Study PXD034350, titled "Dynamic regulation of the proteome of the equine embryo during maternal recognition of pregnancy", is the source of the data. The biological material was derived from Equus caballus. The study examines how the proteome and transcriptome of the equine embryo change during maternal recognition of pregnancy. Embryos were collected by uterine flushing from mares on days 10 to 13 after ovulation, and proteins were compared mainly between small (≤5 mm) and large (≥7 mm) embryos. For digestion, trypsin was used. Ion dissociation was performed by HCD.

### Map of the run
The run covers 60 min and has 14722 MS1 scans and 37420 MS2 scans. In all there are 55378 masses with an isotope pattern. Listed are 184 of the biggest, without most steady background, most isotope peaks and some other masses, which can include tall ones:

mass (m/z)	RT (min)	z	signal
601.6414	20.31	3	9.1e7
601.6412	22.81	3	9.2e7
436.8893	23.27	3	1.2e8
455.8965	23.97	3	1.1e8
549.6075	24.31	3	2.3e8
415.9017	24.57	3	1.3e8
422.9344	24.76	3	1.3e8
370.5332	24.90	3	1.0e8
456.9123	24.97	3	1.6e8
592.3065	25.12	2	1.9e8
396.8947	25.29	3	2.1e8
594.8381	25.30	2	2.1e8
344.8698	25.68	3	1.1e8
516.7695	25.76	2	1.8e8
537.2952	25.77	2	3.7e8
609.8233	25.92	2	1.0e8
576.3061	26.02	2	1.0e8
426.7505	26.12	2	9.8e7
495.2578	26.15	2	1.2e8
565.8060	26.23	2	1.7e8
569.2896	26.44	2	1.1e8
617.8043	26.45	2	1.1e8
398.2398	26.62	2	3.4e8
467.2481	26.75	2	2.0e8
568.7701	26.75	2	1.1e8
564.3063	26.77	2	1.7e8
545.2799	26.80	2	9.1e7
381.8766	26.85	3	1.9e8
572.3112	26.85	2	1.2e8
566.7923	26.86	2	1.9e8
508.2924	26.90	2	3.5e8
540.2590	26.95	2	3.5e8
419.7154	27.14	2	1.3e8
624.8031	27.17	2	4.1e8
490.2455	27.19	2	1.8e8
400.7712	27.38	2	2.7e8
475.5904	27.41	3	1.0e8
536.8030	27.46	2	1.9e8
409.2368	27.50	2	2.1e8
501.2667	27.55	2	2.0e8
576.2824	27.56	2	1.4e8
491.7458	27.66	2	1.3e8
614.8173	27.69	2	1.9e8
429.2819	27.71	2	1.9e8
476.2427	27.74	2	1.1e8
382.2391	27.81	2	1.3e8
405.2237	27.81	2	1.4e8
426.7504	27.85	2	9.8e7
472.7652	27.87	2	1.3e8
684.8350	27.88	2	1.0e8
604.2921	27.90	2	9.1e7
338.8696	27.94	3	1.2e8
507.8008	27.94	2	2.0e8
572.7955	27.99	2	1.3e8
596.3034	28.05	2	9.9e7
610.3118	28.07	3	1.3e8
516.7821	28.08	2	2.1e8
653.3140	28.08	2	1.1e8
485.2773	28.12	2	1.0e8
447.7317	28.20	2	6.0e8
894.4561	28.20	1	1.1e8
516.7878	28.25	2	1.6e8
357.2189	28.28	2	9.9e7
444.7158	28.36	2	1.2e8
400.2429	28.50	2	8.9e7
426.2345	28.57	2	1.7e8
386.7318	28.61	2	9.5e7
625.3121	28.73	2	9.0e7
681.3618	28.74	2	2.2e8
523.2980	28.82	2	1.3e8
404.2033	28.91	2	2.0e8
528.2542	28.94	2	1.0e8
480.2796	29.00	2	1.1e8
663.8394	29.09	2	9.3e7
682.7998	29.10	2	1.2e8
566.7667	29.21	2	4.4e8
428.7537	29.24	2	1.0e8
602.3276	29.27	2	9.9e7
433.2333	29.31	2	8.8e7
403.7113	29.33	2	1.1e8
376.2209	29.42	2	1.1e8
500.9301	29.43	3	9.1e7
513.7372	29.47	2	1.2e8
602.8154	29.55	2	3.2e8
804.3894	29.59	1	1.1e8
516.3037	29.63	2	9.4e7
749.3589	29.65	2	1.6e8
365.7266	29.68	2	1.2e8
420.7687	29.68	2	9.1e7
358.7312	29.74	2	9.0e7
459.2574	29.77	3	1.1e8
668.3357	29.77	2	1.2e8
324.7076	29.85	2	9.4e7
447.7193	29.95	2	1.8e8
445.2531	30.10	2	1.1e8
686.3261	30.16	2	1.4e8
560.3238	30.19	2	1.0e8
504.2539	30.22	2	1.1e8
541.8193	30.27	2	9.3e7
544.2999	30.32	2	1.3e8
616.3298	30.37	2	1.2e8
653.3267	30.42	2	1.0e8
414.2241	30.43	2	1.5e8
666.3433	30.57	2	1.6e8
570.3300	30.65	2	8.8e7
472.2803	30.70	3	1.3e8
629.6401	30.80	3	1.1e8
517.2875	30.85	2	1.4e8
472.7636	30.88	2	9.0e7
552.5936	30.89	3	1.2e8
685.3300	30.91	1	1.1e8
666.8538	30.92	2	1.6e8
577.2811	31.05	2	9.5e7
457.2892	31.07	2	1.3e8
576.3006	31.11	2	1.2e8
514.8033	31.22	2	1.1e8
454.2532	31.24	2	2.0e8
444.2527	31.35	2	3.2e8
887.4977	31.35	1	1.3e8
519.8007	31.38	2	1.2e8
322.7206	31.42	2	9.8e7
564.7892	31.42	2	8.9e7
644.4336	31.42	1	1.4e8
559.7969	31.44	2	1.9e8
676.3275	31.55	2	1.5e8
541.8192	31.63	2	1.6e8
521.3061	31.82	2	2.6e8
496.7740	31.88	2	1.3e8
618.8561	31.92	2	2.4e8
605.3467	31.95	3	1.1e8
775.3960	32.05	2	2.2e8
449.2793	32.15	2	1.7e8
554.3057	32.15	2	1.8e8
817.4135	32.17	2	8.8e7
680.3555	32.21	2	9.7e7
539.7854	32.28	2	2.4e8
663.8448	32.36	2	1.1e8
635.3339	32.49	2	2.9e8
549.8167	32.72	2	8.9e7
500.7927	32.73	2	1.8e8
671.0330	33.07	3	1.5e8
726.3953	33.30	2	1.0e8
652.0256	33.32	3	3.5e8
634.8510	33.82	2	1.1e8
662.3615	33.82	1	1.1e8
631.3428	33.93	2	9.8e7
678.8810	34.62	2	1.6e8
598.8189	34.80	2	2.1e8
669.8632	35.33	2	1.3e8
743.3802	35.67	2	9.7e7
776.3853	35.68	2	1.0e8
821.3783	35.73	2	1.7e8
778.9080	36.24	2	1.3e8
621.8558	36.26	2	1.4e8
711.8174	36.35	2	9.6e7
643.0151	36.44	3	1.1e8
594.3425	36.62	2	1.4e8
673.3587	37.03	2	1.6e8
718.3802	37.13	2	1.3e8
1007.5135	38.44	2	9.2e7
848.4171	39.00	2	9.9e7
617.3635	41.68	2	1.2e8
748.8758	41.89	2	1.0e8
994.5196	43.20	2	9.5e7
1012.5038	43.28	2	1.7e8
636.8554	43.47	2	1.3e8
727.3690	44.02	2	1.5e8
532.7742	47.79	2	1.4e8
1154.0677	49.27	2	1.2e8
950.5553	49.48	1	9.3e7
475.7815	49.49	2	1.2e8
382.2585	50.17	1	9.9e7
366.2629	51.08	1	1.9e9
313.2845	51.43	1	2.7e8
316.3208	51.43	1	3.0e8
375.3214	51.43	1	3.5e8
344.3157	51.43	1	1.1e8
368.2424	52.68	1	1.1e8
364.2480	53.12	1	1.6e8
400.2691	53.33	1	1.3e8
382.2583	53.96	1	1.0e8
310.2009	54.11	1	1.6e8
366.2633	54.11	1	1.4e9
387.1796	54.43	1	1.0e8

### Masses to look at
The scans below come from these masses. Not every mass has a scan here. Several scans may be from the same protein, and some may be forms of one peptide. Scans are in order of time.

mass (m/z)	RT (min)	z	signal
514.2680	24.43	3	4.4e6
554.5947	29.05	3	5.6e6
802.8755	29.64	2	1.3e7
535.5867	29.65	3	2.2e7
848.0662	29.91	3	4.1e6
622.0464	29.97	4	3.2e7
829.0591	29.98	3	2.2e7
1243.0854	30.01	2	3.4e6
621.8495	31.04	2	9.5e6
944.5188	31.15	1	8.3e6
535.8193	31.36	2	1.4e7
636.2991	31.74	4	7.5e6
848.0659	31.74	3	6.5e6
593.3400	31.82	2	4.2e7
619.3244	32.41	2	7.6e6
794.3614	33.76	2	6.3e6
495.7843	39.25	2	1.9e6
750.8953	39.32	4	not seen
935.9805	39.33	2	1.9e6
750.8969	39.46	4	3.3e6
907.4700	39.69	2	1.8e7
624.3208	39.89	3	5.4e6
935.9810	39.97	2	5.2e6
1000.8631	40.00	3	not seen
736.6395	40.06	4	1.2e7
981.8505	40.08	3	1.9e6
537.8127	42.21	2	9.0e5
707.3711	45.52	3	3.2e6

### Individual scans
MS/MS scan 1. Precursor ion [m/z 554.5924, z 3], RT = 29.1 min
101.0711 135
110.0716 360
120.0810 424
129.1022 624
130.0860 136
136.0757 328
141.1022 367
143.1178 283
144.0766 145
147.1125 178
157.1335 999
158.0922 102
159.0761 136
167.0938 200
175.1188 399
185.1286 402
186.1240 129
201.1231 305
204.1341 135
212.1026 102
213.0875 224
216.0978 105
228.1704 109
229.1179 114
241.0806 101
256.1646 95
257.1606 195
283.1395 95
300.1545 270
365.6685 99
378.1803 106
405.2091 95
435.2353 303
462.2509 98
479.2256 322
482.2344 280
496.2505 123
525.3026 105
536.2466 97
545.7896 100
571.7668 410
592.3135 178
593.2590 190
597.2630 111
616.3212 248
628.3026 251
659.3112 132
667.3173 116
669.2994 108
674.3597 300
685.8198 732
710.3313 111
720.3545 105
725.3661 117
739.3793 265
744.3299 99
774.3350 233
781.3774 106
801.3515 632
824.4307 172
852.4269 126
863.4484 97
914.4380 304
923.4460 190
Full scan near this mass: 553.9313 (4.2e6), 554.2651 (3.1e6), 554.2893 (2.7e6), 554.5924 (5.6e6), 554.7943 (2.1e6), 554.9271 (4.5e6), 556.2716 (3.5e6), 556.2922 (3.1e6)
Peak assignments: none
Peptide call: unidentified

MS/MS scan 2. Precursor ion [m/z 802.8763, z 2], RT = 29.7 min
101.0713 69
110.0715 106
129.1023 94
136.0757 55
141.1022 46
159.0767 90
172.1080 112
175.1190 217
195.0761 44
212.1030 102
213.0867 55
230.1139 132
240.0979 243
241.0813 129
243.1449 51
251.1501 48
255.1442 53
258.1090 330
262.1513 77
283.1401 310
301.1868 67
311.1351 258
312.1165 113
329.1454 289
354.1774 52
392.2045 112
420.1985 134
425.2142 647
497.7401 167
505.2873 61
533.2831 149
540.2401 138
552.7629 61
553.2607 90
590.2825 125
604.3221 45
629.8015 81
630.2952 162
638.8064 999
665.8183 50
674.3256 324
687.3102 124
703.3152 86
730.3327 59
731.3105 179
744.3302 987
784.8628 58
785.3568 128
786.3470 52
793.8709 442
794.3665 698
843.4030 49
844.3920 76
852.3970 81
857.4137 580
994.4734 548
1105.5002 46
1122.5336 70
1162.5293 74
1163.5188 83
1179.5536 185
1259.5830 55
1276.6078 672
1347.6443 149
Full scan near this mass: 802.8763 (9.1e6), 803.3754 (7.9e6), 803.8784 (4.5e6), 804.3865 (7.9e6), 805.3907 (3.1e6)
Peak assignments:
* 101.0713 = a1
* 110.0715 = imm H
* 136.0757 = imm Y
* 175.1190 = y1
* 230.1139 = a2
* 240.0979 = b2-H2O
* 241.0813 = b2-NH3
* 251.1501 = int. HL
* 258.1090 = b2
* 262.1513 = y2
* 283.1401 = int. PGQ
* 311.1351 = b3-H2O
* 312.1165 = b3-NH3
* 329.1454 = b3
* 354.1774 = int. APGQ
* 420.1985 = int. PGQH
* 425.2142 = y3
* 497.7401 = y8^2
* 533.2831 = int. PGQHL
* 540.2401 = y4
* 552.7629 = y9-H2O^2
* 553.2607 = y9-NH3^2
* 590.2825 = y10^2
* 629.8015 = y11-H2O^2
* 630.2952 = y11-NH3^2
* 638.8064 = y11^2
* 665.8183 = y12-NH3^2
* 674.3256 = y12^2
* 687.3102 = y5
* 730.3327 = b7-H2O
* 731.3105 = b7-NH3
* 744.3302 = y6
* 793.8709 = precursor-H2O^2
* 794.3665 = precursor-NH3^2
* 843.4030 = b8-H2O
* 844.3920 = b8-NH3
* 857.4137 = y7
* 994.4734 = y8
* 1105.5002 = y9-NH3
* 1122.5336 = y9
* 1162.5293 = b11-H2O
* 1163.5188 = b11-NH3
* 1179.5536 = y10
* 1259.5830 = y11-NH3
* 1276.6078 = y11
* 1347.6443 = y12
Peptide call: QEAPGQHLGFDYSR
Probability correct: 0.99
Other possibilities: none

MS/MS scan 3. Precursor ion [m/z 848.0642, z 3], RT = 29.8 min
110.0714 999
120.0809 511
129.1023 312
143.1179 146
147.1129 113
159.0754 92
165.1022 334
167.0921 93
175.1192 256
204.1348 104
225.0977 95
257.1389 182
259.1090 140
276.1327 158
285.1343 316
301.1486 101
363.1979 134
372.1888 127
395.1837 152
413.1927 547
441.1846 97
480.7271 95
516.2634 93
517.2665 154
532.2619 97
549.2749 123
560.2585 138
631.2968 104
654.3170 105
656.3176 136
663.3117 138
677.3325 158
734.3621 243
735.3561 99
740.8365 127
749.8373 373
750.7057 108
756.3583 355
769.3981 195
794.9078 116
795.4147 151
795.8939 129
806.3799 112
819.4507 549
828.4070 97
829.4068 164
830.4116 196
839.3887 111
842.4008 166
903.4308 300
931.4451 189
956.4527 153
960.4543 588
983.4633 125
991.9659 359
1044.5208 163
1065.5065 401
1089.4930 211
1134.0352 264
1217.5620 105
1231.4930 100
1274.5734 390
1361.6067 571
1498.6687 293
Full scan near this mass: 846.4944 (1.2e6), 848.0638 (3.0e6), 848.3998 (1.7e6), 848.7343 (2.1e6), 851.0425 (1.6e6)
Peak assignments:
* 110.0714 = imm H
* 120.0809 = imm F
* 175.1192 = y1
* 225.0977 = int. HS
* 257.1389 = int. HF-CO
* 259.1090 = b2-NH3
* 276.1327 = b2
* 285.1343 = int. HF
* 301.1486 = int. ATQ
* 363.1979 = y3
* 372.1888 = int. ATQA
* 395.1837 = b3-H2O
* 413.1927 = b3
* 480.7271 = y7^2
* 532.2619 = y4-NH3
* 549.2749 = y4
* 560.2585 = b4
* 631.2968 = b5
* 654.3170 = b12-H2O^2
* 663.3117 = b12^2
* 677.3325 = y5
* 740.8365 = y12-H2O^2
* 749.8373 = y12^2
* 756.3583 = y19^3
* 806.3799 = y13^2
* 842.4008 = precursor-NH3^3
* 931.4451 = b8
* 956.4527 = y16^2
* 960.4543 = y7
* 983.4633 = y17-NH3^2
* 991.9659 = y17^2
* 1044.5208 = b9
* 1065.5065 = y18^2
* 1089.4930 = y8
* 1134.0352 = y19^2
* 1217.5620 = y9
* 1274.5734 = y10
* 1361.6067 = y11
* 1498.6687 = y12
Peptide call: FQHFATQAIHSGQEPE[Carbamidomethyl]QWTSR
Probability correct: 0.70
Other possibilities: none

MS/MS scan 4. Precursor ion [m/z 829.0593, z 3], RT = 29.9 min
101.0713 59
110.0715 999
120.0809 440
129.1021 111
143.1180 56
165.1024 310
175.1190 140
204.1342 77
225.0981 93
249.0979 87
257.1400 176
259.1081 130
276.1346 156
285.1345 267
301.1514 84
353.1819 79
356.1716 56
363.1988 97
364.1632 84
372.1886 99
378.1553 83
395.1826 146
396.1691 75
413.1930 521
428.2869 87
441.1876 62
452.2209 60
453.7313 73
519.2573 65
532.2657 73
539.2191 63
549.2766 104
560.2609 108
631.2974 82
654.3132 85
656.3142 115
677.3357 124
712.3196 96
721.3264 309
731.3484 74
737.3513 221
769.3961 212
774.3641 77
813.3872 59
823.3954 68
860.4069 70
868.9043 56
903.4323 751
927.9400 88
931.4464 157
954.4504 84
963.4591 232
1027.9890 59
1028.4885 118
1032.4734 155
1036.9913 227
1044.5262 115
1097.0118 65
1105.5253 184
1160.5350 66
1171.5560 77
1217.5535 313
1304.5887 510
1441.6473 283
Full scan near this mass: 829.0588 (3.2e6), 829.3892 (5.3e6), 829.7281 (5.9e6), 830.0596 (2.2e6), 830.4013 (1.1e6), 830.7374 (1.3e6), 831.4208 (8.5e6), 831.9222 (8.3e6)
Peak assignments:
* 101.0713 = imm Q
* 110.0715 = imm H
* 120.0809 = imm F
* 175.1190 = y1
* 225.0981 = int. HS
* 257.1400 = int. HF-CO
* 259.1081 = b2-NH3
* 276.1346 = b2
* 285.1345 = int. HF
* 301.1514 = int. ATQ
* 356.1716 = int. HFA
* 363.1988 = y3
* 372.1886 = int. ATQA
* 395.1826 = b3-H2O
* 396.1691 = b3-NH3
* 413.1930 = b3
* 452.2209 = y7^2
* 532.2657 = a4
* 549.2766 = y4
* 560.2609 = b4
* 631.2974 = b5
* 654.3132 = b12-H2O^2
* 677.3357 = y5
* 712.3196 = y12-H2O^2
* 721.3264 = y12^2
* 737.3513 = y19^3
* 813.3872 = y14^2
* 860.4069 = b7
* 868.9043 = y15-NH3^2
* 903.4323 = y7
* 927.9400 = y16^2
* 931.4464 = b8
* 954.4504 = y17-H2O^2
* 963.4591 = y17^2
* 1027.9890 = y18-H2O^2
* 1028.4885 = y18-NH3^2
* 1032.4734 = y8
* 1036.9913 = y18^2
* 1044.5262 = b9
* 1097.0118 = y19-NH3^2
* 1105.5253 = y19^2
* 1160.5350 = y9
* 1217.5535 = y10
* 1304.5887 = y11
* 1441.6473 = y12
Peptide call: FQHFATQAIHSGQEPEQWTSR
Probability correct: 0.99
Other possibilities: none

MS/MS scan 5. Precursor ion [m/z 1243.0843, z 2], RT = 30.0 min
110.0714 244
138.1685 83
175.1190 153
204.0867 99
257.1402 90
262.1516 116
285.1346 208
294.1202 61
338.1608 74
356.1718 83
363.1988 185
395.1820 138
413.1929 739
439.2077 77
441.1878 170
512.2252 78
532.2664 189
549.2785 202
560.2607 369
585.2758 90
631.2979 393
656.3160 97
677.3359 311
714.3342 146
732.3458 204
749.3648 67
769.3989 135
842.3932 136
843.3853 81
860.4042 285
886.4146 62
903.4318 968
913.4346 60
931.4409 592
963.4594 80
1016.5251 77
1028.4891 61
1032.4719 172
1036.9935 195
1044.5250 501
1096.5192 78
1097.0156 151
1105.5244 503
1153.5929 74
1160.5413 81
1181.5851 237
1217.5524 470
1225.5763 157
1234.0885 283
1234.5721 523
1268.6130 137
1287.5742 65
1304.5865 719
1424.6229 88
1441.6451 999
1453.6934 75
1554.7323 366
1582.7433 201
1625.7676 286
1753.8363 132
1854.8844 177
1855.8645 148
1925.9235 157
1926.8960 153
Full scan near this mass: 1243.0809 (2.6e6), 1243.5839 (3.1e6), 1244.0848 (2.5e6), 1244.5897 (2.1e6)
The same neutral mass as scan 4, at another charge and at about the same time. Shared peaks include scan 4's y8, y9, y10, y11, y12, y17^2, y18^2 and y19^2.
Peak assignments:
* 110.0714 = imm H
* 175.1190 = y1
* 257.1402 = int. HF-CO
* 262.1516 = y2
* 285.1346 = int. HF
* 356.1718 = int. HFA
* 363.1988 = y3
* 395.1820 = b3-H2O
* 413.1929 = b3
* 532.2664 = a4
* 549.2785 = y4
* 560.2607 = b4
* 631.2979 = b5
* 677.3359 = y5
* 714.3342 = b6-H2O
* 732.3458 = b6
* 842.3932 = b7-H2O
* 843.3853 = b7-NH3
* 860.4042 = b7
* 903.4318 = y7
* 913.4346 = b8-H2O
* 931.4409 = b8
* 963.4594 = y17^2
* 1016.5251 = a9
* 1028.4891 = y18-NH3^2
* 1032.4719 = y8
* 1036.9935 = y18^2
* 1044.5250 = b9
* 1096.5192 = y19-H2O^2
* 1097.0156 = y19-NH3^2
* 1105.5244 = y19^2
* 1153.5929 = a10
* 1160.5413 = y9
* 1181.5851 = b10
* 1217.5524 = y10
* 1234.0885 = precursor-H2O^2
* 1234.5721 = precursor-NH3^2
* 1268.6130 = b11
* 1304.5865 = y11
* 1424.6229 = y12-NH3
* 1441.6451 = y12
* 1453.6934 = b13
* 1554.7323 = y13
* 1582.7433 = b14
* 1625.7676 = y14
* 1753.8363 = y15
* 1854.8844 = y16
* 1925.9235 = y17
Peptide call: FQHFATQAIHSGQEPEQWTSR
Probability correct: 0.99
Other possibilities: none

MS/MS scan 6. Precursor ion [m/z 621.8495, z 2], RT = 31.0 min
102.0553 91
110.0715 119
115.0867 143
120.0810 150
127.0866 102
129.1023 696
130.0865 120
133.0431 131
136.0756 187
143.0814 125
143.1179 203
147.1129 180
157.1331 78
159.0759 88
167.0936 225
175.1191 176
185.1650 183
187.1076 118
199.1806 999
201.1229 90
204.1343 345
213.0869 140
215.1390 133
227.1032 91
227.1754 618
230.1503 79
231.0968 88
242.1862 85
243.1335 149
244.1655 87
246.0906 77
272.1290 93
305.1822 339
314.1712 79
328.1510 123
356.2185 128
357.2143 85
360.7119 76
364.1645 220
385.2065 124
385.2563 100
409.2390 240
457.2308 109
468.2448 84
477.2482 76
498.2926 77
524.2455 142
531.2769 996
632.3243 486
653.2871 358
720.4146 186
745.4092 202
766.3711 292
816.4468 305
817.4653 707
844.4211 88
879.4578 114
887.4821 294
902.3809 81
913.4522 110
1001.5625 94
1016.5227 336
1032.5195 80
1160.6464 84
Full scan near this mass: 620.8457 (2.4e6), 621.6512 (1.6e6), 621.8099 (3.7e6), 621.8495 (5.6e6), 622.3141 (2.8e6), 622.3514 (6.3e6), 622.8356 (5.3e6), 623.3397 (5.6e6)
Peak assignments:
* 102.0553 = imm E
* 129.1023 = y1-H2O
* 130.0865 = y1-NH3
* 147.1129 = y1
* 199.1806 = a2
* 227.1754 = b2
* 230.1503 = y2-H2O
* 314.1712 = int. LEA
* 356.2185 = b3
* 357.2143 = int. AAIT
* 385.2065 = int. LEAA
* 498.2926 = b5
* 531.2769 = y4
* 632.3243 = y5
* 745.4092 = y6
* 816.4468 = y7
* 887.4821 = y8
* 1016.5227 = y9
Peptide call: LLEAAITPE[Carbamidomethyl]TK
Probability correct: 0.65
Other possibilities: none

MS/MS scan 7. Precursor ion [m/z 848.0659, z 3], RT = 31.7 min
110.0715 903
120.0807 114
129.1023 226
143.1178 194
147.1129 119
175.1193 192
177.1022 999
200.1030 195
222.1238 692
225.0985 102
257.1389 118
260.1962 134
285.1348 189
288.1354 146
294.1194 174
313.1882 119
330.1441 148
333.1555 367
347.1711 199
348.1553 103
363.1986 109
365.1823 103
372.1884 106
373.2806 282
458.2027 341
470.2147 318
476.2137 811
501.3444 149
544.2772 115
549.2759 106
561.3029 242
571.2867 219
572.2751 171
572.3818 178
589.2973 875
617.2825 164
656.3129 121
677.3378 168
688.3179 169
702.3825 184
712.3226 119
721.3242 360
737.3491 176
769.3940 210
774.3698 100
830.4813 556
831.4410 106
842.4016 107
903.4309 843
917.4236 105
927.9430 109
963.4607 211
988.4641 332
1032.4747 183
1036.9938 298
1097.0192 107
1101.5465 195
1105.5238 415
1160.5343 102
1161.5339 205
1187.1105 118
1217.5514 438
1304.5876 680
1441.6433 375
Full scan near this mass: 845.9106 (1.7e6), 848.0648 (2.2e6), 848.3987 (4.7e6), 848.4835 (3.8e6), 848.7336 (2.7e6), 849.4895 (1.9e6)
Compared with scan 4, the neutral mass is about 57.02 Da heavier. Recurring here: that scan's y11, y12, y12^2, y16^2, y17^2, y18^2, y19^2 and y19^3. Shifted by that mass: that scan's b2 to 333.1555, b3 to 470.2147, b4 to 617.2825, b5 to 688.3179, b7 to 917.4236.
Peak assignments:
* 110.0715 = imm H
* 120.0807 = imm F
* 175.1193 = y1
* 177.1022 = a1
* 200.1030 = int. QA
* 225.0985 = int. HS
* 257.1389 = int. HF-CO
* 285.1348 = int. HF
* 288.1354 = int. WT
* 313.1882 = int. QAI
* 333.1555 = b2
* 363.1986 = y3
* 372.1884 = int. ATQA
* 470.2147 = b3
* 549.2759 = y4
* 617.2825 = b4
* 677.3378 = y5
* 688.3179 = b5
* 712.3226 = y12-H2O^2
* 721.3242 = y12^2
* 737.3491 = y19^3
* 903.4309 = y7
* 917.4236 = b7
* 927.9430 = y16^2
* 963.4607 = y17^2
* 988.4641 = b8
* 1032.4747 = y8
* 1036.9938 = y18^2
* 1097.0192 = y19-NH3^2
* 1101.5465 = b9
* 1105.5238 = y19^2
* 1160.5343 = y9
* 1217.5514 = y10
* 1304.5876 = y11
* 1441.6433 = y12
Peptide call: [Carbamidomethyl]-FQHFATQAIHSGQEPEQWTSR
Probability correct: 0.60
Other possibilities: none

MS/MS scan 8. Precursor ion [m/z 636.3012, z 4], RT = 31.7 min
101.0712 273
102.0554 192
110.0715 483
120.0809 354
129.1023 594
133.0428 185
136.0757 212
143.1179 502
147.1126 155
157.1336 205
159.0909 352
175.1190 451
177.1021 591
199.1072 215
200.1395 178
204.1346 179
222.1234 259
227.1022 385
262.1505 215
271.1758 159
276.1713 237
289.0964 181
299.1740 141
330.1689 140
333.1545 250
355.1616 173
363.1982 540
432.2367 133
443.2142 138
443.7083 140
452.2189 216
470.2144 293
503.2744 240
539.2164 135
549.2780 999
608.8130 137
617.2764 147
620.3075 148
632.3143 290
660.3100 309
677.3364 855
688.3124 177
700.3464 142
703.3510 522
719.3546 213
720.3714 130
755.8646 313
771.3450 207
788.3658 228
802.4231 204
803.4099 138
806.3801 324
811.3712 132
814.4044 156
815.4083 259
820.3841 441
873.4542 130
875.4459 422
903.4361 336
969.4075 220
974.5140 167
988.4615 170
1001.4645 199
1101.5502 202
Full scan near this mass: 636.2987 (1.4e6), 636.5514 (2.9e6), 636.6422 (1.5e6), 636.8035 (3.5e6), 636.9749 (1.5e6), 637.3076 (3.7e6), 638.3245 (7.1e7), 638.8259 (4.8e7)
Compared with scan 4, this peptide measures about 57.02 Da heavier. Recurring here: that scan's y1, y3, y4, y5, y7 and y7^2. Moved by the same mass: that scan's b2 to 333.1545, b3 to 470.2144, b4 to 617.2764, b8 to 988.4615, b9 to 1101.5502.
Peak assignments:
* 101.0712 = imm Q
* 102.0554 = imm E
* 110.0715 = imm H
* 120.0809 = imm F
* 159.0909 = imm W
* 175.1190 = y1
* 177.1021 = a1
* 199.1072 = int. EP-CO
* 227.1022 = int. EP
* 262.1505 = y2
* 330.1689 = y5-H2O^2
* 333.1545 = b2
* 355.1616 = int. QEP
* 363.1982 = y3
* 443.2142 = y7-H2O^2
* 443.7083 = y7-NH3^2
* 452.2189 = y7^2
* 470.2144 = b3
* 549.2780 = y4
* 617.2764 = b4
* 660.3100 = y5-NH3
* 677.3364 = y5
* 755.8646 = b13^2
* 788.3658 = y6-H2O
* 806.3801 = y6
* 811.3712 = b14-H2O^2
* 820.3841 = b14^2
* 903.4361 = y7
* 988.4615 = b8
* 1101.5502 = b9
Peptide call: [Carbamidomethyl]-FQHFATQAIHSGQEPEQWTSR
Probability correct: 0.70
Other possibilities: none

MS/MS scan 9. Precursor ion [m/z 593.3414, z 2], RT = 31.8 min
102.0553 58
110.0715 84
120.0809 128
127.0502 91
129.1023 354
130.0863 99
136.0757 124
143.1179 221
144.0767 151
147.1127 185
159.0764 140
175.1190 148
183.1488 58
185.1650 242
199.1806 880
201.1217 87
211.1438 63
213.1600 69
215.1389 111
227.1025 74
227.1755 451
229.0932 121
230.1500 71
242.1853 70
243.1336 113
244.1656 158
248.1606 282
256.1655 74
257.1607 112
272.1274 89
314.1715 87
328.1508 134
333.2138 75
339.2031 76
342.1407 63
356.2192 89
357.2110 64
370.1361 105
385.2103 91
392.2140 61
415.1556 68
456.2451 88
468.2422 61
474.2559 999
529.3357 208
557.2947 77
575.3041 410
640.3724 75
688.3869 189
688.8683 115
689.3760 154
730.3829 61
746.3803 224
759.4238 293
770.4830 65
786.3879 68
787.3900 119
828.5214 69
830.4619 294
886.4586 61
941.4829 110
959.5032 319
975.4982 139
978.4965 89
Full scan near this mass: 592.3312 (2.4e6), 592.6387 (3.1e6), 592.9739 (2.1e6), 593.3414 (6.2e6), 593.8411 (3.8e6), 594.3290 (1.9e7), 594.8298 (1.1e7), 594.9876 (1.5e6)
Peak assignments:
* 102.0553 = imm E
* 129.1023 = y1-H2O
* 130.0863 = y1-NH3
* 147.1127 = y1
* 199.1806 = a2
* 215.1389 = int. IT
* 227.1025 = int. PE
* 227.1755 = b2
* 230.1500 = y2-H2O
* 243.1336 = int. LE
* 248.1606 = y2
* 256.1655 = int. AAI
* 314.1715 = int. LEA
* 328.1508 = int. TPE
* 356.2192 = b3
* 357.2110 = int. AAIT
* 385.2103 = int. LEAA
* 456.2451 = y4-H2O
* 474.2559 = y4
* 557.2947 = y5-H2O
* 575.3041 = y5
* 688.3869 = y6
* 759.4238 = y7
* 830.4619 = y8
* 959.5032 = y9
Peptide call: LLEAAITPETK
Probability correct: 0.99
Other possibilities: none

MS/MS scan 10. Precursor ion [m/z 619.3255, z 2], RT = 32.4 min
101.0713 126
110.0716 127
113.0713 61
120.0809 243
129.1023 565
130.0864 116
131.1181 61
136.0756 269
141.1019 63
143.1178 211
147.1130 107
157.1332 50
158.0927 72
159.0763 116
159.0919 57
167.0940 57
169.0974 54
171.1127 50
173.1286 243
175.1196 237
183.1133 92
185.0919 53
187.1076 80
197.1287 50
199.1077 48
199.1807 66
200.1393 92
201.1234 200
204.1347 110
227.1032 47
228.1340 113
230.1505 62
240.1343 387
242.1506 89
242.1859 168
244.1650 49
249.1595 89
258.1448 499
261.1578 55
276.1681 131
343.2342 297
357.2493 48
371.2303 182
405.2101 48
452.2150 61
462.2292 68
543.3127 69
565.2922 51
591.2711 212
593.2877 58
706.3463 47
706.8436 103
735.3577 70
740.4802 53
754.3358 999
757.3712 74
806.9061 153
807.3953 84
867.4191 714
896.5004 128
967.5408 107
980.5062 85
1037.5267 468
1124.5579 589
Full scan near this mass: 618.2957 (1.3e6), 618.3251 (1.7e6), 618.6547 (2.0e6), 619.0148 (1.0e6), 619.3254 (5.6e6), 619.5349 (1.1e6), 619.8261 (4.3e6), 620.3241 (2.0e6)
Peak assignments:
* 136.0756 = imm Y
* 143.1178 = int. GL-CO
* 158.0927 = y1-NH3
* 171.1127 = int. GL
* 173.1286 = a2
* 175.1196 = y1
* 183.1133 = b2-H2O
* 201.1234 = b2
* 230.1505 = a3
* 240.1343 = b3-H2O
* 258.1448 = b3
* 276.1681 = y2
* 343.2342 = a4
* 371.2303 = b4
* 405.2101 = y3
* 591.2711 = y4
* 754.3358 = y5
* 867.4191 = y6
* 980.5062 = y7
* 1037.5267 = y8
* 1124.5579 = y9
Peptide call: ISGLIYE[Carbamidomethyl]ETR
Probability correct: 0.40
Other possibilities: ISGLIYEE[Carbamidomethyl]TR (confidence 0.35)

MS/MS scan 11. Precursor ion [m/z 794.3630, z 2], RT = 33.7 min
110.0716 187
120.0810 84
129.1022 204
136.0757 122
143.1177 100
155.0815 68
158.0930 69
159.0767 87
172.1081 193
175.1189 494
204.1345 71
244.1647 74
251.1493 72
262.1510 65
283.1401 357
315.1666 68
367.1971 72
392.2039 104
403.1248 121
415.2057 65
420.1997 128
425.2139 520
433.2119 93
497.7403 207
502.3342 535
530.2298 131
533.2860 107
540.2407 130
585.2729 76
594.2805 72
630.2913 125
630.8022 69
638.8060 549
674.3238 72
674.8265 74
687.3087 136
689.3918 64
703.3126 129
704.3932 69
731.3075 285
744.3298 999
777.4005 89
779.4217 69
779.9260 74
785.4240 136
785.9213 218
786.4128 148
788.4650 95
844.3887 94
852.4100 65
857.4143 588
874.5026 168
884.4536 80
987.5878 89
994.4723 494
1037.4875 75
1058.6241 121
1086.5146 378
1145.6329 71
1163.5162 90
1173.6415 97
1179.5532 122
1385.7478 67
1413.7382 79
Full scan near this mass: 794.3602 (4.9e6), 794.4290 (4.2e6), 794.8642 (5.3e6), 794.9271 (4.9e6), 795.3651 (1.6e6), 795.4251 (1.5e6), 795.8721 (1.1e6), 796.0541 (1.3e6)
Compared with scan 2, this peptide measures about 17.03 Da lighter. The peaks in common include that scan's y5, y6, y7, y8, y8^2, y10, y11^2 and y12^2.
Peak assignments:
* 110.0716 = imm H
* 120.0810 = imm F
* 136.0757 = imm Y
* 155.0815 = int. PG
* 158.0930 = y1-NH3
* 175.1189 = y1
* 251.1493 = int. HL
* 262.1510 = y2
* 283.1401 = int. PGQ
* 420.1997 = int. PGQH
* 425.2139 = y3
* 497.7403 = y8^2
* 533.2860 = int. PGQHL
* 540.2407 = y4
* 630.2913 = y11-NH3^2
* 638.8060 = y11^2
* 674.3238 = y12^2
* 674.8265 = y12^2 M+1
* 687.3087 = y5
* 703.3126 = a7
* 731.3075 = b7
* 744.3298 = y6
* 844.3887 = b8
* 857.4143 = y7
* 994.4723 = y8
* 1163.5162 = b11
* 1179.5532 = y10
Peptide call: [Gln->pyro-Glu]-QEAPGQHLGFDYSR
Probability correct: 0.99
Other possibilities: none

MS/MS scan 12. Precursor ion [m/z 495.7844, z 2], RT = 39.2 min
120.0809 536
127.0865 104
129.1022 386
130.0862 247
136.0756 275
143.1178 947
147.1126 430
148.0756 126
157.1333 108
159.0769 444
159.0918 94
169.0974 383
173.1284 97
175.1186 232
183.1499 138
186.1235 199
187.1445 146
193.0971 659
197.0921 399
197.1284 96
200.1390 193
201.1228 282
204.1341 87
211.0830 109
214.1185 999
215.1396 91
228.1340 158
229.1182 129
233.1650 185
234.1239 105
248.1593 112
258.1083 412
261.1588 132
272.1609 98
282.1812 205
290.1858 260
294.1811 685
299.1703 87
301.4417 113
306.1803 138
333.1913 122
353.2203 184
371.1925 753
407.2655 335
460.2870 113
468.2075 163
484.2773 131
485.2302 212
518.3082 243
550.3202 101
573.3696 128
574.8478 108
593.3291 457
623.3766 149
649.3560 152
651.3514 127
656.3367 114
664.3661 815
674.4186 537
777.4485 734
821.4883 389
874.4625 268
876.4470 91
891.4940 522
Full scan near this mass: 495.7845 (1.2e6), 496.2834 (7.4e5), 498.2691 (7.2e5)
Peak assignments:
* 120.0809 = imm F
* 129.1022 = y1-H2O
* 130.0862 = y1-NH3
* 147.1126 = y1
* 186.1235 = a2
* 197.0921 = b2-NH3
* 214.1185 = b2
* 294.1811 = y2
* 299.1703 = int. NLA
* 371.1925 = int. LAE[Carbamidomethyl]
* 407.2655 = y3
* 484.2773 = int. LAE[Carbamidomethyl]L
* 593.3291 = y4
* 664.3661 = y5
* 777.4485 = y6
* 874.4625 = y7-NH3
* 891.4940 = y7
Peptide call: VNLAE[Carbamidomethyl]LFK
Probability correct: 0.90
Other possibilities: none

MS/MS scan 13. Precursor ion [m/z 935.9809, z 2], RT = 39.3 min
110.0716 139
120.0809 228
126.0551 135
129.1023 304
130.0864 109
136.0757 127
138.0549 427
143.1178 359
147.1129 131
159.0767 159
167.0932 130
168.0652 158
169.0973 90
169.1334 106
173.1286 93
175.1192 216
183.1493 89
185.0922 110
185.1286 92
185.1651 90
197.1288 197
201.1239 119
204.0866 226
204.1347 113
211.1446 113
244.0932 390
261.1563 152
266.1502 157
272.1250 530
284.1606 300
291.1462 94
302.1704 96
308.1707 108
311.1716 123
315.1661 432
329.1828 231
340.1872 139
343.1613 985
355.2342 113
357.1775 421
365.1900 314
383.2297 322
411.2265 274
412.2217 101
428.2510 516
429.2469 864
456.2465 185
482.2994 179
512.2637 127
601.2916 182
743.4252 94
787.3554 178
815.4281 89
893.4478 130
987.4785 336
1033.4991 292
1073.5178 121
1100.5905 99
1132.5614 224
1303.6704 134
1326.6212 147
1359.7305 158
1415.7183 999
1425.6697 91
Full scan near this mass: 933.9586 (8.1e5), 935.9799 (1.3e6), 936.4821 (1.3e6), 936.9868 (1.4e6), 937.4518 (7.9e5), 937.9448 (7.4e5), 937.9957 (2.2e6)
Peak assignments:
* 120.0809 = imm F
* 129.1023 = a2
* 130.0864 = y1-NH3
* 147.1129 = y1
* 169.0973 = int. PA
* 183.1493 = int. IP-CO
* 185.0922 = int. PS
* 185.1286 = int. AI
* 211.1446 = int. IP
* 244.0932 = int. E[Carbamidomethyl]G
* 261.1563 = y2
* 266.1502 = int. PSV-H2O
* 272.1250 = b3
* 284.1606 = int. PSV
* 315.1661 = y3-NH3
* 343.1613 = b4
* 357.1775 = int. GDAI
* 383.2297 = int. PSVV
* 412.2217 = y4-NH3
* 428.2510 = a5
* 429.2469 = y4
* 456.2465 = b5
* 482.2994 = int. PSVVV
* 601.2916 = y6
* 787.3554 = y7
* 1033.4991 = y9
* 1132.5614 = y10
* 1415.7183 = y13
Peptide call: VGDAIPSVVVFE[Carbamidomethyl]GDPANK
Probability correct: 0.65
Other possibilities: VGDAIPSVVVFEGD[Carbamidomethyl]PANK (confidence 0.05)

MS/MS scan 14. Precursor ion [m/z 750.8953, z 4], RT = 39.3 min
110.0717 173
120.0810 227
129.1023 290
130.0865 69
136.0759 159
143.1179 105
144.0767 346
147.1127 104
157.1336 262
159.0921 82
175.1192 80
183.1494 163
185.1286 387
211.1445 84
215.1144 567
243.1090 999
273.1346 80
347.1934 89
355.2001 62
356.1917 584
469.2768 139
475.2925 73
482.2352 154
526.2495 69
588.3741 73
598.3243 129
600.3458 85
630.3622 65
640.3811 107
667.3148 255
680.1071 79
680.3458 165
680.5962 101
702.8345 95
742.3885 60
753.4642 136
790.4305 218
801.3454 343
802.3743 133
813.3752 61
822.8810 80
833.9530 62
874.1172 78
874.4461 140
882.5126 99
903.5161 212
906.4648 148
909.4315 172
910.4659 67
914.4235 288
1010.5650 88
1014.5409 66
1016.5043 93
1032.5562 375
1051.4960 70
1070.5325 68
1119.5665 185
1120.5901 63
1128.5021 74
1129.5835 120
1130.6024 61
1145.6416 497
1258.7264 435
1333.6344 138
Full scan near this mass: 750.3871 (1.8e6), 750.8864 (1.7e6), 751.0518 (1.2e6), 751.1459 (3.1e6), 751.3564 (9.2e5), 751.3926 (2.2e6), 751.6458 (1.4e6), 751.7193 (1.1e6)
Peak assignments: none
Peptide call: no reliable match

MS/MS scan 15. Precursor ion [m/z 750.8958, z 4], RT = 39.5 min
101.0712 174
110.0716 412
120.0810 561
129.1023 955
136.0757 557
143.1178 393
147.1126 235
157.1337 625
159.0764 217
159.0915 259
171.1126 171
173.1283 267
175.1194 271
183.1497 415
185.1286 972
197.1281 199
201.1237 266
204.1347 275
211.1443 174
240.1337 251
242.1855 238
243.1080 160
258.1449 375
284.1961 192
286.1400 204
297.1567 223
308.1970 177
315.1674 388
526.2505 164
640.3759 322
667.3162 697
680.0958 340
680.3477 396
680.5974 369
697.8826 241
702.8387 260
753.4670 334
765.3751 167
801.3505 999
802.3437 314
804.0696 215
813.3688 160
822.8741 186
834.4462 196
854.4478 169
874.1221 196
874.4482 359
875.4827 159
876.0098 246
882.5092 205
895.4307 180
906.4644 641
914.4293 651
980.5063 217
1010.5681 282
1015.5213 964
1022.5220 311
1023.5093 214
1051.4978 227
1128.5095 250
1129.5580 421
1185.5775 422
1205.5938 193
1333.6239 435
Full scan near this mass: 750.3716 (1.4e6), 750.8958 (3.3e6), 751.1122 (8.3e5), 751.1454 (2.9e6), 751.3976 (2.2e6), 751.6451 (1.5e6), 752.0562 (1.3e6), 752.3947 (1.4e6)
Peak assignments:
* 101.0712 = imm Q
* 110.0716 = imm H
* 120.0810 = imm F
* 136.0757 = imm Y
* 157.1337 = a2
* 175.1194 = y1
* 185.1286 = b2
* 284.1961 = b3
* 308.1970 = int. PPI
* 526.2505 = y8^2
* 667.3162 = y11^2
* 680.0958 = y24^4
* 680.3477 = y24^4 M+1
* 680.5974 = y24^4 M+2
* 702.8387 = y12^2
* 801.3505 = y6
* 804.0696 = y21^3
* 822.8741 = y14-NH3^2
* 874.1221 = y23^3
* 895.4307 = y15^2
* 906.4644 = y24^3
* 914.4293 = y7
* 1051.4978 = y8
* 1205.5938 = y21^2
* 1333.6239 = y11
Peptide call: ALVPPISLATTFKQEAPGQHLGFD[Carbamidomethyl]YSR
Probability correct: 0.35
Other possibilities: none

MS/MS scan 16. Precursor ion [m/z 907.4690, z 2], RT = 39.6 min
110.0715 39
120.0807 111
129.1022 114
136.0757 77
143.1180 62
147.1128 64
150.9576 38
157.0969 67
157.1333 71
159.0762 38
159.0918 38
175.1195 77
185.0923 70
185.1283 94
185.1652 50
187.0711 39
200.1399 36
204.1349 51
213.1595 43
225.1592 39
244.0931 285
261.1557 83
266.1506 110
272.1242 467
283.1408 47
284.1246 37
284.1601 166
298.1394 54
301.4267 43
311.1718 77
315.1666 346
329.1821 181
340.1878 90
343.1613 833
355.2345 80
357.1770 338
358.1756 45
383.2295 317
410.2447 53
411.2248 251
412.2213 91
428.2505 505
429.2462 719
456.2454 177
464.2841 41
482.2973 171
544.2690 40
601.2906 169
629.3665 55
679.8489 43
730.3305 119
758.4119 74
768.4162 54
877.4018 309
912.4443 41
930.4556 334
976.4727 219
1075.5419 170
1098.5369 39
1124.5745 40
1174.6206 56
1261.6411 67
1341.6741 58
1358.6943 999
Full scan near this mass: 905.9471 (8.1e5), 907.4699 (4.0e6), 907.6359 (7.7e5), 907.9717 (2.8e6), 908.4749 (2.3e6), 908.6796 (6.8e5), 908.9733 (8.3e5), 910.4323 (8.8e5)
Peak assignments:
* 120.0807 = imm F
* 129.1022 = a2
* 147.1128 = y1
* 157.0969 = b2
* 157.1333 = int. AI-CO
* 159.0762 = int. DA-CO
* 185.0923 = int. PS
* 185.1283 = int. AI
* 187.0711 = int. DA
* 244.0931 = int. GDA
* 261.1557 = y2
* 266.1506 = int. PSV-H2O
* 272.1242 = b3
* 283.1408 = int. PAN
* 284.1246 = int. DPA
* 284.1601 = int. PSV
* 315.1666 = y3-NH3
* 343.1613 = b4
* 357.1770 = int. GDAI
* 383.2295 = int. PSVV
* 412.2213 = y4-NH3
* 428.2505 = a5
* 429.2462 = y4
* 456.2454 = b5
* 482.2973 = int. PSVVV
* 544.2690 = y5
* 601.2906 = y6
* 629.3665 = int. PSVVVF
* 679.8489 = y13^2
* 730.3305 = y7
* 877.4018 = y8
* 976.4727 = y9
* 1075.5419 = y10
* 1261.6411 = y12
* 1341.6741 = y13-NH3
* 1358.6943 = y13
Peptide call: VGDAIPSVVVFEGDPANK
Probability correct: 0.99
Other possibilities: none

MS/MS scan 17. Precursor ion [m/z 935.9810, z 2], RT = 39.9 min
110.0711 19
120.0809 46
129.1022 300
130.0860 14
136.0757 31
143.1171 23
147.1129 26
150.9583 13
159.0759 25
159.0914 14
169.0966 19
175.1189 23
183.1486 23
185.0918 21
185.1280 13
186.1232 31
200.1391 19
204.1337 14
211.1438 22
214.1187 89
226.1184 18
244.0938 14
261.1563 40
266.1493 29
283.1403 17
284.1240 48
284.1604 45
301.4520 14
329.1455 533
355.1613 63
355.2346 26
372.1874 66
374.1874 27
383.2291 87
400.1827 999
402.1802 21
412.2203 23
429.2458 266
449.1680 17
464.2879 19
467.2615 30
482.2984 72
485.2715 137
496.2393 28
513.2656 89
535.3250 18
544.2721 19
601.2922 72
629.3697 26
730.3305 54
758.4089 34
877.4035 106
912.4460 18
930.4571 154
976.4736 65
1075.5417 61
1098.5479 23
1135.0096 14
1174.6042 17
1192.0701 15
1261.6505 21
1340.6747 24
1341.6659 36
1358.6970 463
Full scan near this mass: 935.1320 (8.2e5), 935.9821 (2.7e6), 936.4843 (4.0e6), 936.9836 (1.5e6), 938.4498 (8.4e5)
Relative to scan 16, the neutral mass is about 57.02 Da heavier. The peaks in common include that scan's y5, y6, y7, y8, y9, y10, y12 and y13. Shifted by that mass: scan 16's b2 to 214.1187, b3 to 329.1455, b4 to 400.1827, b5 to 513.2656.
Peak assignments:
* 120.0809 = imm F
* 129.1022 = a1
* 130.0860 = y1-NH3
* 147.1129 = y1
* 169.0966 = int. PA
* 183.1486 = int. IP-CO
* 185.0918 = int. PS
* 185.1280 = int. AI
* 186.1232 = a2
* 211.1438 = int. IP
* 214.1187 = b2
* 244.0938 = int. GDA
* 261.1563 = y2
* 266.1493 = int. PSV-H2O
* 283.1403 = int. PAN
* 284.1240 = int. DPA
* 284.1604 = int. PSV
* 329.1455 = b3
* 372.1874 = a4
* 383.2291 = int. PSVV
* 400.1827 = b4
* 412.2203 = y4-NH3
* 429.2458 = y4
* 449.1680 = int. FEGD
* 482.2984 = int. PSVVV
* 485.2715 = a5
* 513.2656 = b5
* 544.2721 = y5
* 601.2922 = y6
* 629.3697 = int. PSVVVF
* 730.3305 = y7
* 877.4035 = y8
* 976.4736 = y9
* 1075.5417 = y10
* 1174.6042 = y11
* 1261.6505 = y12
* 1340.6747 = y13-H2O
* 1341.6659 = y13-NH3
* 1358.6970 = y13
Peptide call: [Carbamidomethyl]-VGDAIPSVVVFEGDPANK
Probability correct: 0.75
Other possibilities: none

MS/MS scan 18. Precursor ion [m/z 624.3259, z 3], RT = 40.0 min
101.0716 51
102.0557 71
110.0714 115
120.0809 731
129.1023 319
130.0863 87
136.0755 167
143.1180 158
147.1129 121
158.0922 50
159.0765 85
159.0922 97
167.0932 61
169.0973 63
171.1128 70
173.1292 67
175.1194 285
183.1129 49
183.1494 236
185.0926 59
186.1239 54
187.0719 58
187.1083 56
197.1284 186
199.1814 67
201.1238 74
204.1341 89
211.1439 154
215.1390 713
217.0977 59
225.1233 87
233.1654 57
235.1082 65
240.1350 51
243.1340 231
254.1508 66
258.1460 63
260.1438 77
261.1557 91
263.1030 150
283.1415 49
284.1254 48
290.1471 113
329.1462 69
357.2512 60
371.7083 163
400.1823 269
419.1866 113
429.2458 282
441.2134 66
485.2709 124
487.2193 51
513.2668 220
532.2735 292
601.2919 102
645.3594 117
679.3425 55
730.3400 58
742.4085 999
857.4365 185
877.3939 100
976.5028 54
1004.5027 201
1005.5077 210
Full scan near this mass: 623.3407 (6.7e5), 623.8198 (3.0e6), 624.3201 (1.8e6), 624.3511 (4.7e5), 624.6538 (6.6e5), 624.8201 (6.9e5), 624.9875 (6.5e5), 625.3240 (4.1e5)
Relative to scan 16, this peptide measures about 57.03 Da heavier. Recurring here: scan 16's y1, y2, y4, y6 and y7. Shifted by that mass: that scan's b5 to 513.2668.
Peak assignments:
* 102.0557 = imm E
* 120.0809 = imm F
* 129.1023 = a1
* 130.0863 = y1-NH3
* 147.1129 = y1
* 186.1239 = a2
* 261.1557 = y2
* 283.1415 = int. PAN
* 284.1254 = int. DPA
* 329.1462 = b3
* 400.1823 = b4
* 429.2458 = y4
* 485.2709 = a5
* 513.2668 = b5
* 601.2919 = y6
* 679.3425 = b7-H2O
* 730.3400 = y7
Peptide call: [Carbamidomethyl]-VGDAIPSVVVFEGDPANK
Probability correct: 0.65
Other possibilities: VGD[Carbamidomethyl]AIPSVVVFEGDPANK (confidence 0.10)

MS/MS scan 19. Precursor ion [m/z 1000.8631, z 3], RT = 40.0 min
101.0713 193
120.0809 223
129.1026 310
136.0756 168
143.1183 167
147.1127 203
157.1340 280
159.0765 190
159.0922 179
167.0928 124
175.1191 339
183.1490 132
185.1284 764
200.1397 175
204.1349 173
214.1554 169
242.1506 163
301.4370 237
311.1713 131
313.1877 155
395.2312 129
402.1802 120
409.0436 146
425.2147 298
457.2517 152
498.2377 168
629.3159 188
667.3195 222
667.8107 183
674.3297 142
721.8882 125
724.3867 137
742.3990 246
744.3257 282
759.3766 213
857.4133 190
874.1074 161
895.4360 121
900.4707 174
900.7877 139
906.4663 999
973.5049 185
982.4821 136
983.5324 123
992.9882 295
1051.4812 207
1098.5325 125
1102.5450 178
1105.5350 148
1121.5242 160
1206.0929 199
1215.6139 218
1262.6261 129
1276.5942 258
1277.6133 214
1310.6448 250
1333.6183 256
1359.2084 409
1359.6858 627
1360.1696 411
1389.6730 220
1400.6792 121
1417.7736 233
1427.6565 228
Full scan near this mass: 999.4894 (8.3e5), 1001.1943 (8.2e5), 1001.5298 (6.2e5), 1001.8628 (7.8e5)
Peak assignments:
* 101.0713 = imm Q
* 120.0809 = imm F
* 136.0756 = imm Y
* 157.1340 = a2
* 175.1191 = y1
* 185.1284 = b2
* 395.2312 = int. PPIS
* 425.2147 = y3
* 667.3195 = y11^2
* 744.3257 = y6
* 857.4133 = y7
* 895.4360 = y15^2
* 906.4663 = y24^3
* 1051.4812 = y8
* 1105.5350 = y19^2
* 1310.6448 = y23^2
* 1333.6183 = y11
Peptide call: ALVPPISLATTFKQEAPGQH[Carbamidomethyl]LGFDYSR
Probability correct: 0.40
Other possibilities: none

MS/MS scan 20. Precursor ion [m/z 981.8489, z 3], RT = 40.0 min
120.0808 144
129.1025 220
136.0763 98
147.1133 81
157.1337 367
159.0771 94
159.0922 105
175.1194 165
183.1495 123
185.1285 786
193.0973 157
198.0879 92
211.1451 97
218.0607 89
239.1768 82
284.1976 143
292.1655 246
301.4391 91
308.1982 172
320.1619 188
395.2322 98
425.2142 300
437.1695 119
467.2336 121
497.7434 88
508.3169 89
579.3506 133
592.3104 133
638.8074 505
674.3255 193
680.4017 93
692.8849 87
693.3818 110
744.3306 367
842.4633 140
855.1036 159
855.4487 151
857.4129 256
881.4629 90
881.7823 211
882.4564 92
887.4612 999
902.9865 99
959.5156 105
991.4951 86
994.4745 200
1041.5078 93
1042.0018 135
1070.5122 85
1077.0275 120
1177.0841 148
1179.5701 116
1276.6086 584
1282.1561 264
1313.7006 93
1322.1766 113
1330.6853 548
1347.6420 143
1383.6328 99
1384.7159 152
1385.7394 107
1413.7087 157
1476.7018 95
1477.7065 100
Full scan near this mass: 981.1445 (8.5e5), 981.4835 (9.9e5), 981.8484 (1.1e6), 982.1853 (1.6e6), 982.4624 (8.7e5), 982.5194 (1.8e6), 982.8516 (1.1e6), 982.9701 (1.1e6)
Against scan 2, this peptide measures about 1338.79 Da heavier. Recurring here: that scan's y7, y8, y8^2, y10, y11, y11^2, y12 and y12^2.
Peak assignments:
* 120.0808 = imm F
* 136.0763 = imm Y
* 157.1337 = a2
* 175.1194 = y1
* 183.1495 = int. PI-CO
* 185.1285 = b2
* 211.1451 = int. PI
* 284.1976 = b3
* 308.1982 = int. PPI
* 395.2322 = int. PPIS
* 425.2142 = y3
* 497.7434 = y8^2
* 508.3169 = int. PPISL
* 579.3506 = int. PPISLA
* 638.8074 = y11^2
* 674.3255 = y12^2
* 744.3306 = y6
* 857.4129 = y7
* 887.4612 = y24^3
* 902.9865 = b18-NH3^2
* 994.4745 = y8
* 1041.5078 = y18^2
* 1042.0018 = y18^2 M+1
* 1077.0275 = y19^2
* 1177.0841 = y21^2
* 1179.5701 = y10
* 1276.6086 = y11
* 1282.1561 = y23^2
* 1322.1766 = y24-NH3^2
* 1330.6853 = y24^2
* 1347.6420 = y12
* 1476.7018 = y13
* 1477.7065 = y13 M+1
Peptide call: ALVPPISLATTFKQEAPGQHLGFDYSR
Probability correct: 0.99
Other possibilities: none

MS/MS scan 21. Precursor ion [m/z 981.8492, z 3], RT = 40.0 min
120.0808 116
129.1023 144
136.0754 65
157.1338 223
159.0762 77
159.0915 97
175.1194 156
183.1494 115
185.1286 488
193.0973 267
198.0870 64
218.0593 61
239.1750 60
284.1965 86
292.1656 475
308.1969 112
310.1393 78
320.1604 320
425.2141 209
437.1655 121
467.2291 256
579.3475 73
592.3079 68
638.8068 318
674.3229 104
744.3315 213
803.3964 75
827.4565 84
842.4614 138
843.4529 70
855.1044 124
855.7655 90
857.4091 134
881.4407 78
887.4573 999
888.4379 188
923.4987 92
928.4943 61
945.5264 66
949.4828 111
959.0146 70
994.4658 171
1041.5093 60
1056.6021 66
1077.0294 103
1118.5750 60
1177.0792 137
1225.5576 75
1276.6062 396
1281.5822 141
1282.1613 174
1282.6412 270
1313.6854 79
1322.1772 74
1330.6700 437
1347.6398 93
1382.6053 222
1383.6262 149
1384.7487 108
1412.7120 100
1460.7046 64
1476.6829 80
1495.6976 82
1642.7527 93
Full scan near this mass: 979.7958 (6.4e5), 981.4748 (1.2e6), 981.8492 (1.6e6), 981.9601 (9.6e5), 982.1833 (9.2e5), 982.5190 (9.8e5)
The same precursor as scan 20 and at about the same time. Recurring here: that scan's y12^2, y13, y18^2, y19^2, y21^2, y23^2, y24^2 and y24^3.
Peak assignments:
* 120.0808 = imm F
* 136.0754 = imm Y
* 157.1338 = a2
* 175.1194 = y1
* 185.1286 = b2
* 284.1965 = b3
* 308.1969 = int. PPI
* 425.2141 = y3
* 579.3475 = int. PPISLA
* 638.8068 = y11^2
* 674.3229 = y12^2
* 744.3315 = y6
* 857.4091 = y7
* 887.4573 = y24^3
* 994.4658 = y8
* 1041.5093 = y18^2
* 1077.0294 = y19^2
* 1177.0792 = y21^2
* 1276.6062 = y11
* 1282.1613 = y23^2
* 1322.1772 = y24-NH3^2
* 1330.6700 = y24^2
* 1347.6398 = y12
* 1476.6829 = y13
Peptide call: ALVPPISLATTFKQEAPGQHLGFDYSR
Probability correct: 0.99
Other possibilities: none

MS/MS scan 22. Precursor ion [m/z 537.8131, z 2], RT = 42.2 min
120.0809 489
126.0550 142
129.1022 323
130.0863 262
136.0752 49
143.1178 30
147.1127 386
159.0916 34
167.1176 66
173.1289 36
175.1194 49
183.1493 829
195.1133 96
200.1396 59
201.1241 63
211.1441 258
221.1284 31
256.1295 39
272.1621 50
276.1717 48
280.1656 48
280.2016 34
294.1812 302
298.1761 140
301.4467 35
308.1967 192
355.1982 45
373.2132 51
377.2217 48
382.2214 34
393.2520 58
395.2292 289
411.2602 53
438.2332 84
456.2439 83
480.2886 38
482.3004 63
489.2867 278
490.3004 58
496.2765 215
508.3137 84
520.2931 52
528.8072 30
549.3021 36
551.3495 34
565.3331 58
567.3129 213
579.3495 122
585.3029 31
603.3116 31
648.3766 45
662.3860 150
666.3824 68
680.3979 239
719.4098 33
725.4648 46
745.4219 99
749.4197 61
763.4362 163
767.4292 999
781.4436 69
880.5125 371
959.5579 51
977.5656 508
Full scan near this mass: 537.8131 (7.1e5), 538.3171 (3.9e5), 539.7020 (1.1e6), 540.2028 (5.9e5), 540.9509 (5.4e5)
Peak assignments:
* 120.0809 = imm F
* 129.1022 = y1-H2O
* 130.0863 = y1-NH3
* 147.1127 = y1
* 167.1176 = a2
* 173.1289 = int. IS-CO
* 183.1493 = int. PI-CO
* 195.1133 = b2
* 201.1241 = int. IS
* 211.1441 = int. PI
* 272.1621 = int. SLA
* 276.1717 = y2-H2O
* 280.1656 = int. PIS-H2O
* 280.2016 = a3
* 294.1812 = y2
* 298.1761 = int. PIS
* 308.1967 = b3
* 377.2217 = b4-H2O
* 395.2292 = b4
* 411.2602 = int. PISL
* 482.3004 = int. PISLA
* 489.2867 = y9^2
* 490.3004 = b5-H2O
* 496.2765 = y4
* 508.3137 = b5
* 528.8072 = precursor-H2O^2
* 549.3021 = y5-H2O
* 567.3129 = y5
* 579.3495 = b6
* 662.3860 = b7-H2O
* 680.3979 = b7
* 749.4197 = y7-H2O
* 763.4362 = b8-H2O
* 767.4292 = y7
* 781.4436 = b8
* 880.5125 = y8
* 959.5579 = y9-H2O
* 977.5656 = y9
Peptide call: PPISLATTFK
Probability correct: 0.99
Other possibilities: none

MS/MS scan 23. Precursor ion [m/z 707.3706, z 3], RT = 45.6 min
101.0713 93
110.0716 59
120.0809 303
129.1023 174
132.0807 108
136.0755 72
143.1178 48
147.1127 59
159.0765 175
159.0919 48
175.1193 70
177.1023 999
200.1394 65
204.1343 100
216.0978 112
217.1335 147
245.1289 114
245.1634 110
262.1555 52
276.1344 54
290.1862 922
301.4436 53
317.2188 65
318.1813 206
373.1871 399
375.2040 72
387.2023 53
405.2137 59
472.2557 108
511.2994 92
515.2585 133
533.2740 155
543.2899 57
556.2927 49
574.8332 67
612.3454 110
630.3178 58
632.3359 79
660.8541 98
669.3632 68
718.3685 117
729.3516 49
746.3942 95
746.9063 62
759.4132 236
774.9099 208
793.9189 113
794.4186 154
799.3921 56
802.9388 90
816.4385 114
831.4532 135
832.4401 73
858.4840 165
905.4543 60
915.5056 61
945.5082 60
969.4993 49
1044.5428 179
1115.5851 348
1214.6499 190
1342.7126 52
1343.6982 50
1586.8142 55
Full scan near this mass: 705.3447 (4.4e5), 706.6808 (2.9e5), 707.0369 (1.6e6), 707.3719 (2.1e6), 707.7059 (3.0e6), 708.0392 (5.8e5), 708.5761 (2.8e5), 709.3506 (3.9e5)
Peak assignments:
* 120.0809 = imm F
* 175.1193 = y1
* 574.8332 = y10^2
* 660.8541 = y11^2
* 718.3685 = y12^2
* 774.9099 = y13^2
* 831.4532 = y14^2
* 832.4401 = y7-NH3
* 945.5082 = y16^2
Peptide call: ETDLLLDD[Carbamidomethyl]SLVSLFGNRR
Probability correct: 0.35
Other possibilities: none

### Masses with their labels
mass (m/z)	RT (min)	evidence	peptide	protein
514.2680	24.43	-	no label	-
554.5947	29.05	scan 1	no label	-
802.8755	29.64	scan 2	QEAPGQHLGFDYSR	CTH
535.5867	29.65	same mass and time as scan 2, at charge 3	QEAPGQHLGFDYSR	CTH
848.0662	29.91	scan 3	FQHFATQAIHSGQEPE[Carbamidomethyl]QWTSR (uncertain)	CTH, if the peptide is right
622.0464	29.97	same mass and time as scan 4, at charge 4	FQHFATQAIHSGQEPEQWTSR	CTH
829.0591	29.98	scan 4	FQHFATQAIHSGQEPEQWTSR	CTH
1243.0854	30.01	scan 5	FQHFATQAIHSGQEPEQWTSR	CTH
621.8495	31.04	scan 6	LLEAAITPE[Carbamidomethyl]TK (uncertain)	CTH, if the peptide is right
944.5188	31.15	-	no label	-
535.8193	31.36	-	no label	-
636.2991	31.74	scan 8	[Carbamidomethyl]-FQHFATQAIHSGQEPEQWTSR (uncertain)	CTH, if the peptide is right
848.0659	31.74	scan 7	[Carbamidomethyl]-FQHFATQAIHSGQEPEQWTSR (uncertain)	CTH, if the peptide is right
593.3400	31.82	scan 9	LLEAAITPETK	CTH
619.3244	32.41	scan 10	ISGLIYE[Carbamidomethyl]ETR (only a guess)	Histone H4 (A0A9L0RSJ9), if the peptide is right
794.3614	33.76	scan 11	[Gln->pyro-Glu]-QEAPGQHLGFDYSR	CTH
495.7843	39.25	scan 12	VNLAE[Carbamidomethyl]LFK	Peroxiredoxin-5 (A0A9L0T6K3)
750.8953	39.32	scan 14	no label	-
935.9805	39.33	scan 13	VGDAIPSVVVFE[Carbamidomethyl]GDPANK (uncertain)	Peroxiredoxin-5 (A0A9L0T6K3), if the peptide is right
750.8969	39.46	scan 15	ALVPPISLATTFKQEAPGQHLGFD[Carbamidomethyl]YSR (only a guess)	CTH, if the peptide is right
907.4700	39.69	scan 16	VGDAIPSVVVFEGDPANK	Peroxiredoxin-5 (A0A9L0T6K3)
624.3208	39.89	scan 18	[Carbamidomethyl]-VGDAIPSVVVFEGDPANK (uncertain)	Peroxiredoxin-5 (A0A9L0T6K3), if the peptide is right
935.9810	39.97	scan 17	[Carbamidomethyl]-VGDAIPSVVVFEGDPANK (uncertain)	Peroxiredoxin-5 (A0A9L0T6K3), if the peptide is right
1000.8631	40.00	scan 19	ALVPPISLATTFKQEAPGQH[Carbamidomethyl]LGFDYSR (only a guess)	CTH, if the peptide is right
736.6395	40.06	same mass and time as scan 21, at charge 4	ALVPPISLATTFKQEAPGQHLGFDYSR	CTH
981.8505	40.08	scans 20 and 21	ALVPPISLATTFKQEAPGQHLGFDYSR	CTH
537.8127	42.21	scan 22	PPISLATTFK	CTH
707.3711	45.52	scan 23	ETDLLLDD[Carbamidomethyl]SLVSLFGNRR (only a guess)	Peroxiredoxin-5 (A0A9L0T6K3), if the peptide is right

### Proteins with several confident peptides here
- Scans 2, 4, 5, 9, 11, 20, 21 and 22: 5 peptides of Cystathionine gamma-lyase (CTH, A0A9L0R180). These scans cover residues 42-89 and 169-179 of its 432 residues. Scans 3, 6, 7, 8, 15 and 19 may belong here too.
- Scans 12 and 16: 2 peptides of Peroxiredoxin-5 (A0A9L0T6K3). These scans cover residues 112-137 of its 255 residues. Scans 13, 17, 18 and 23 may belong here too.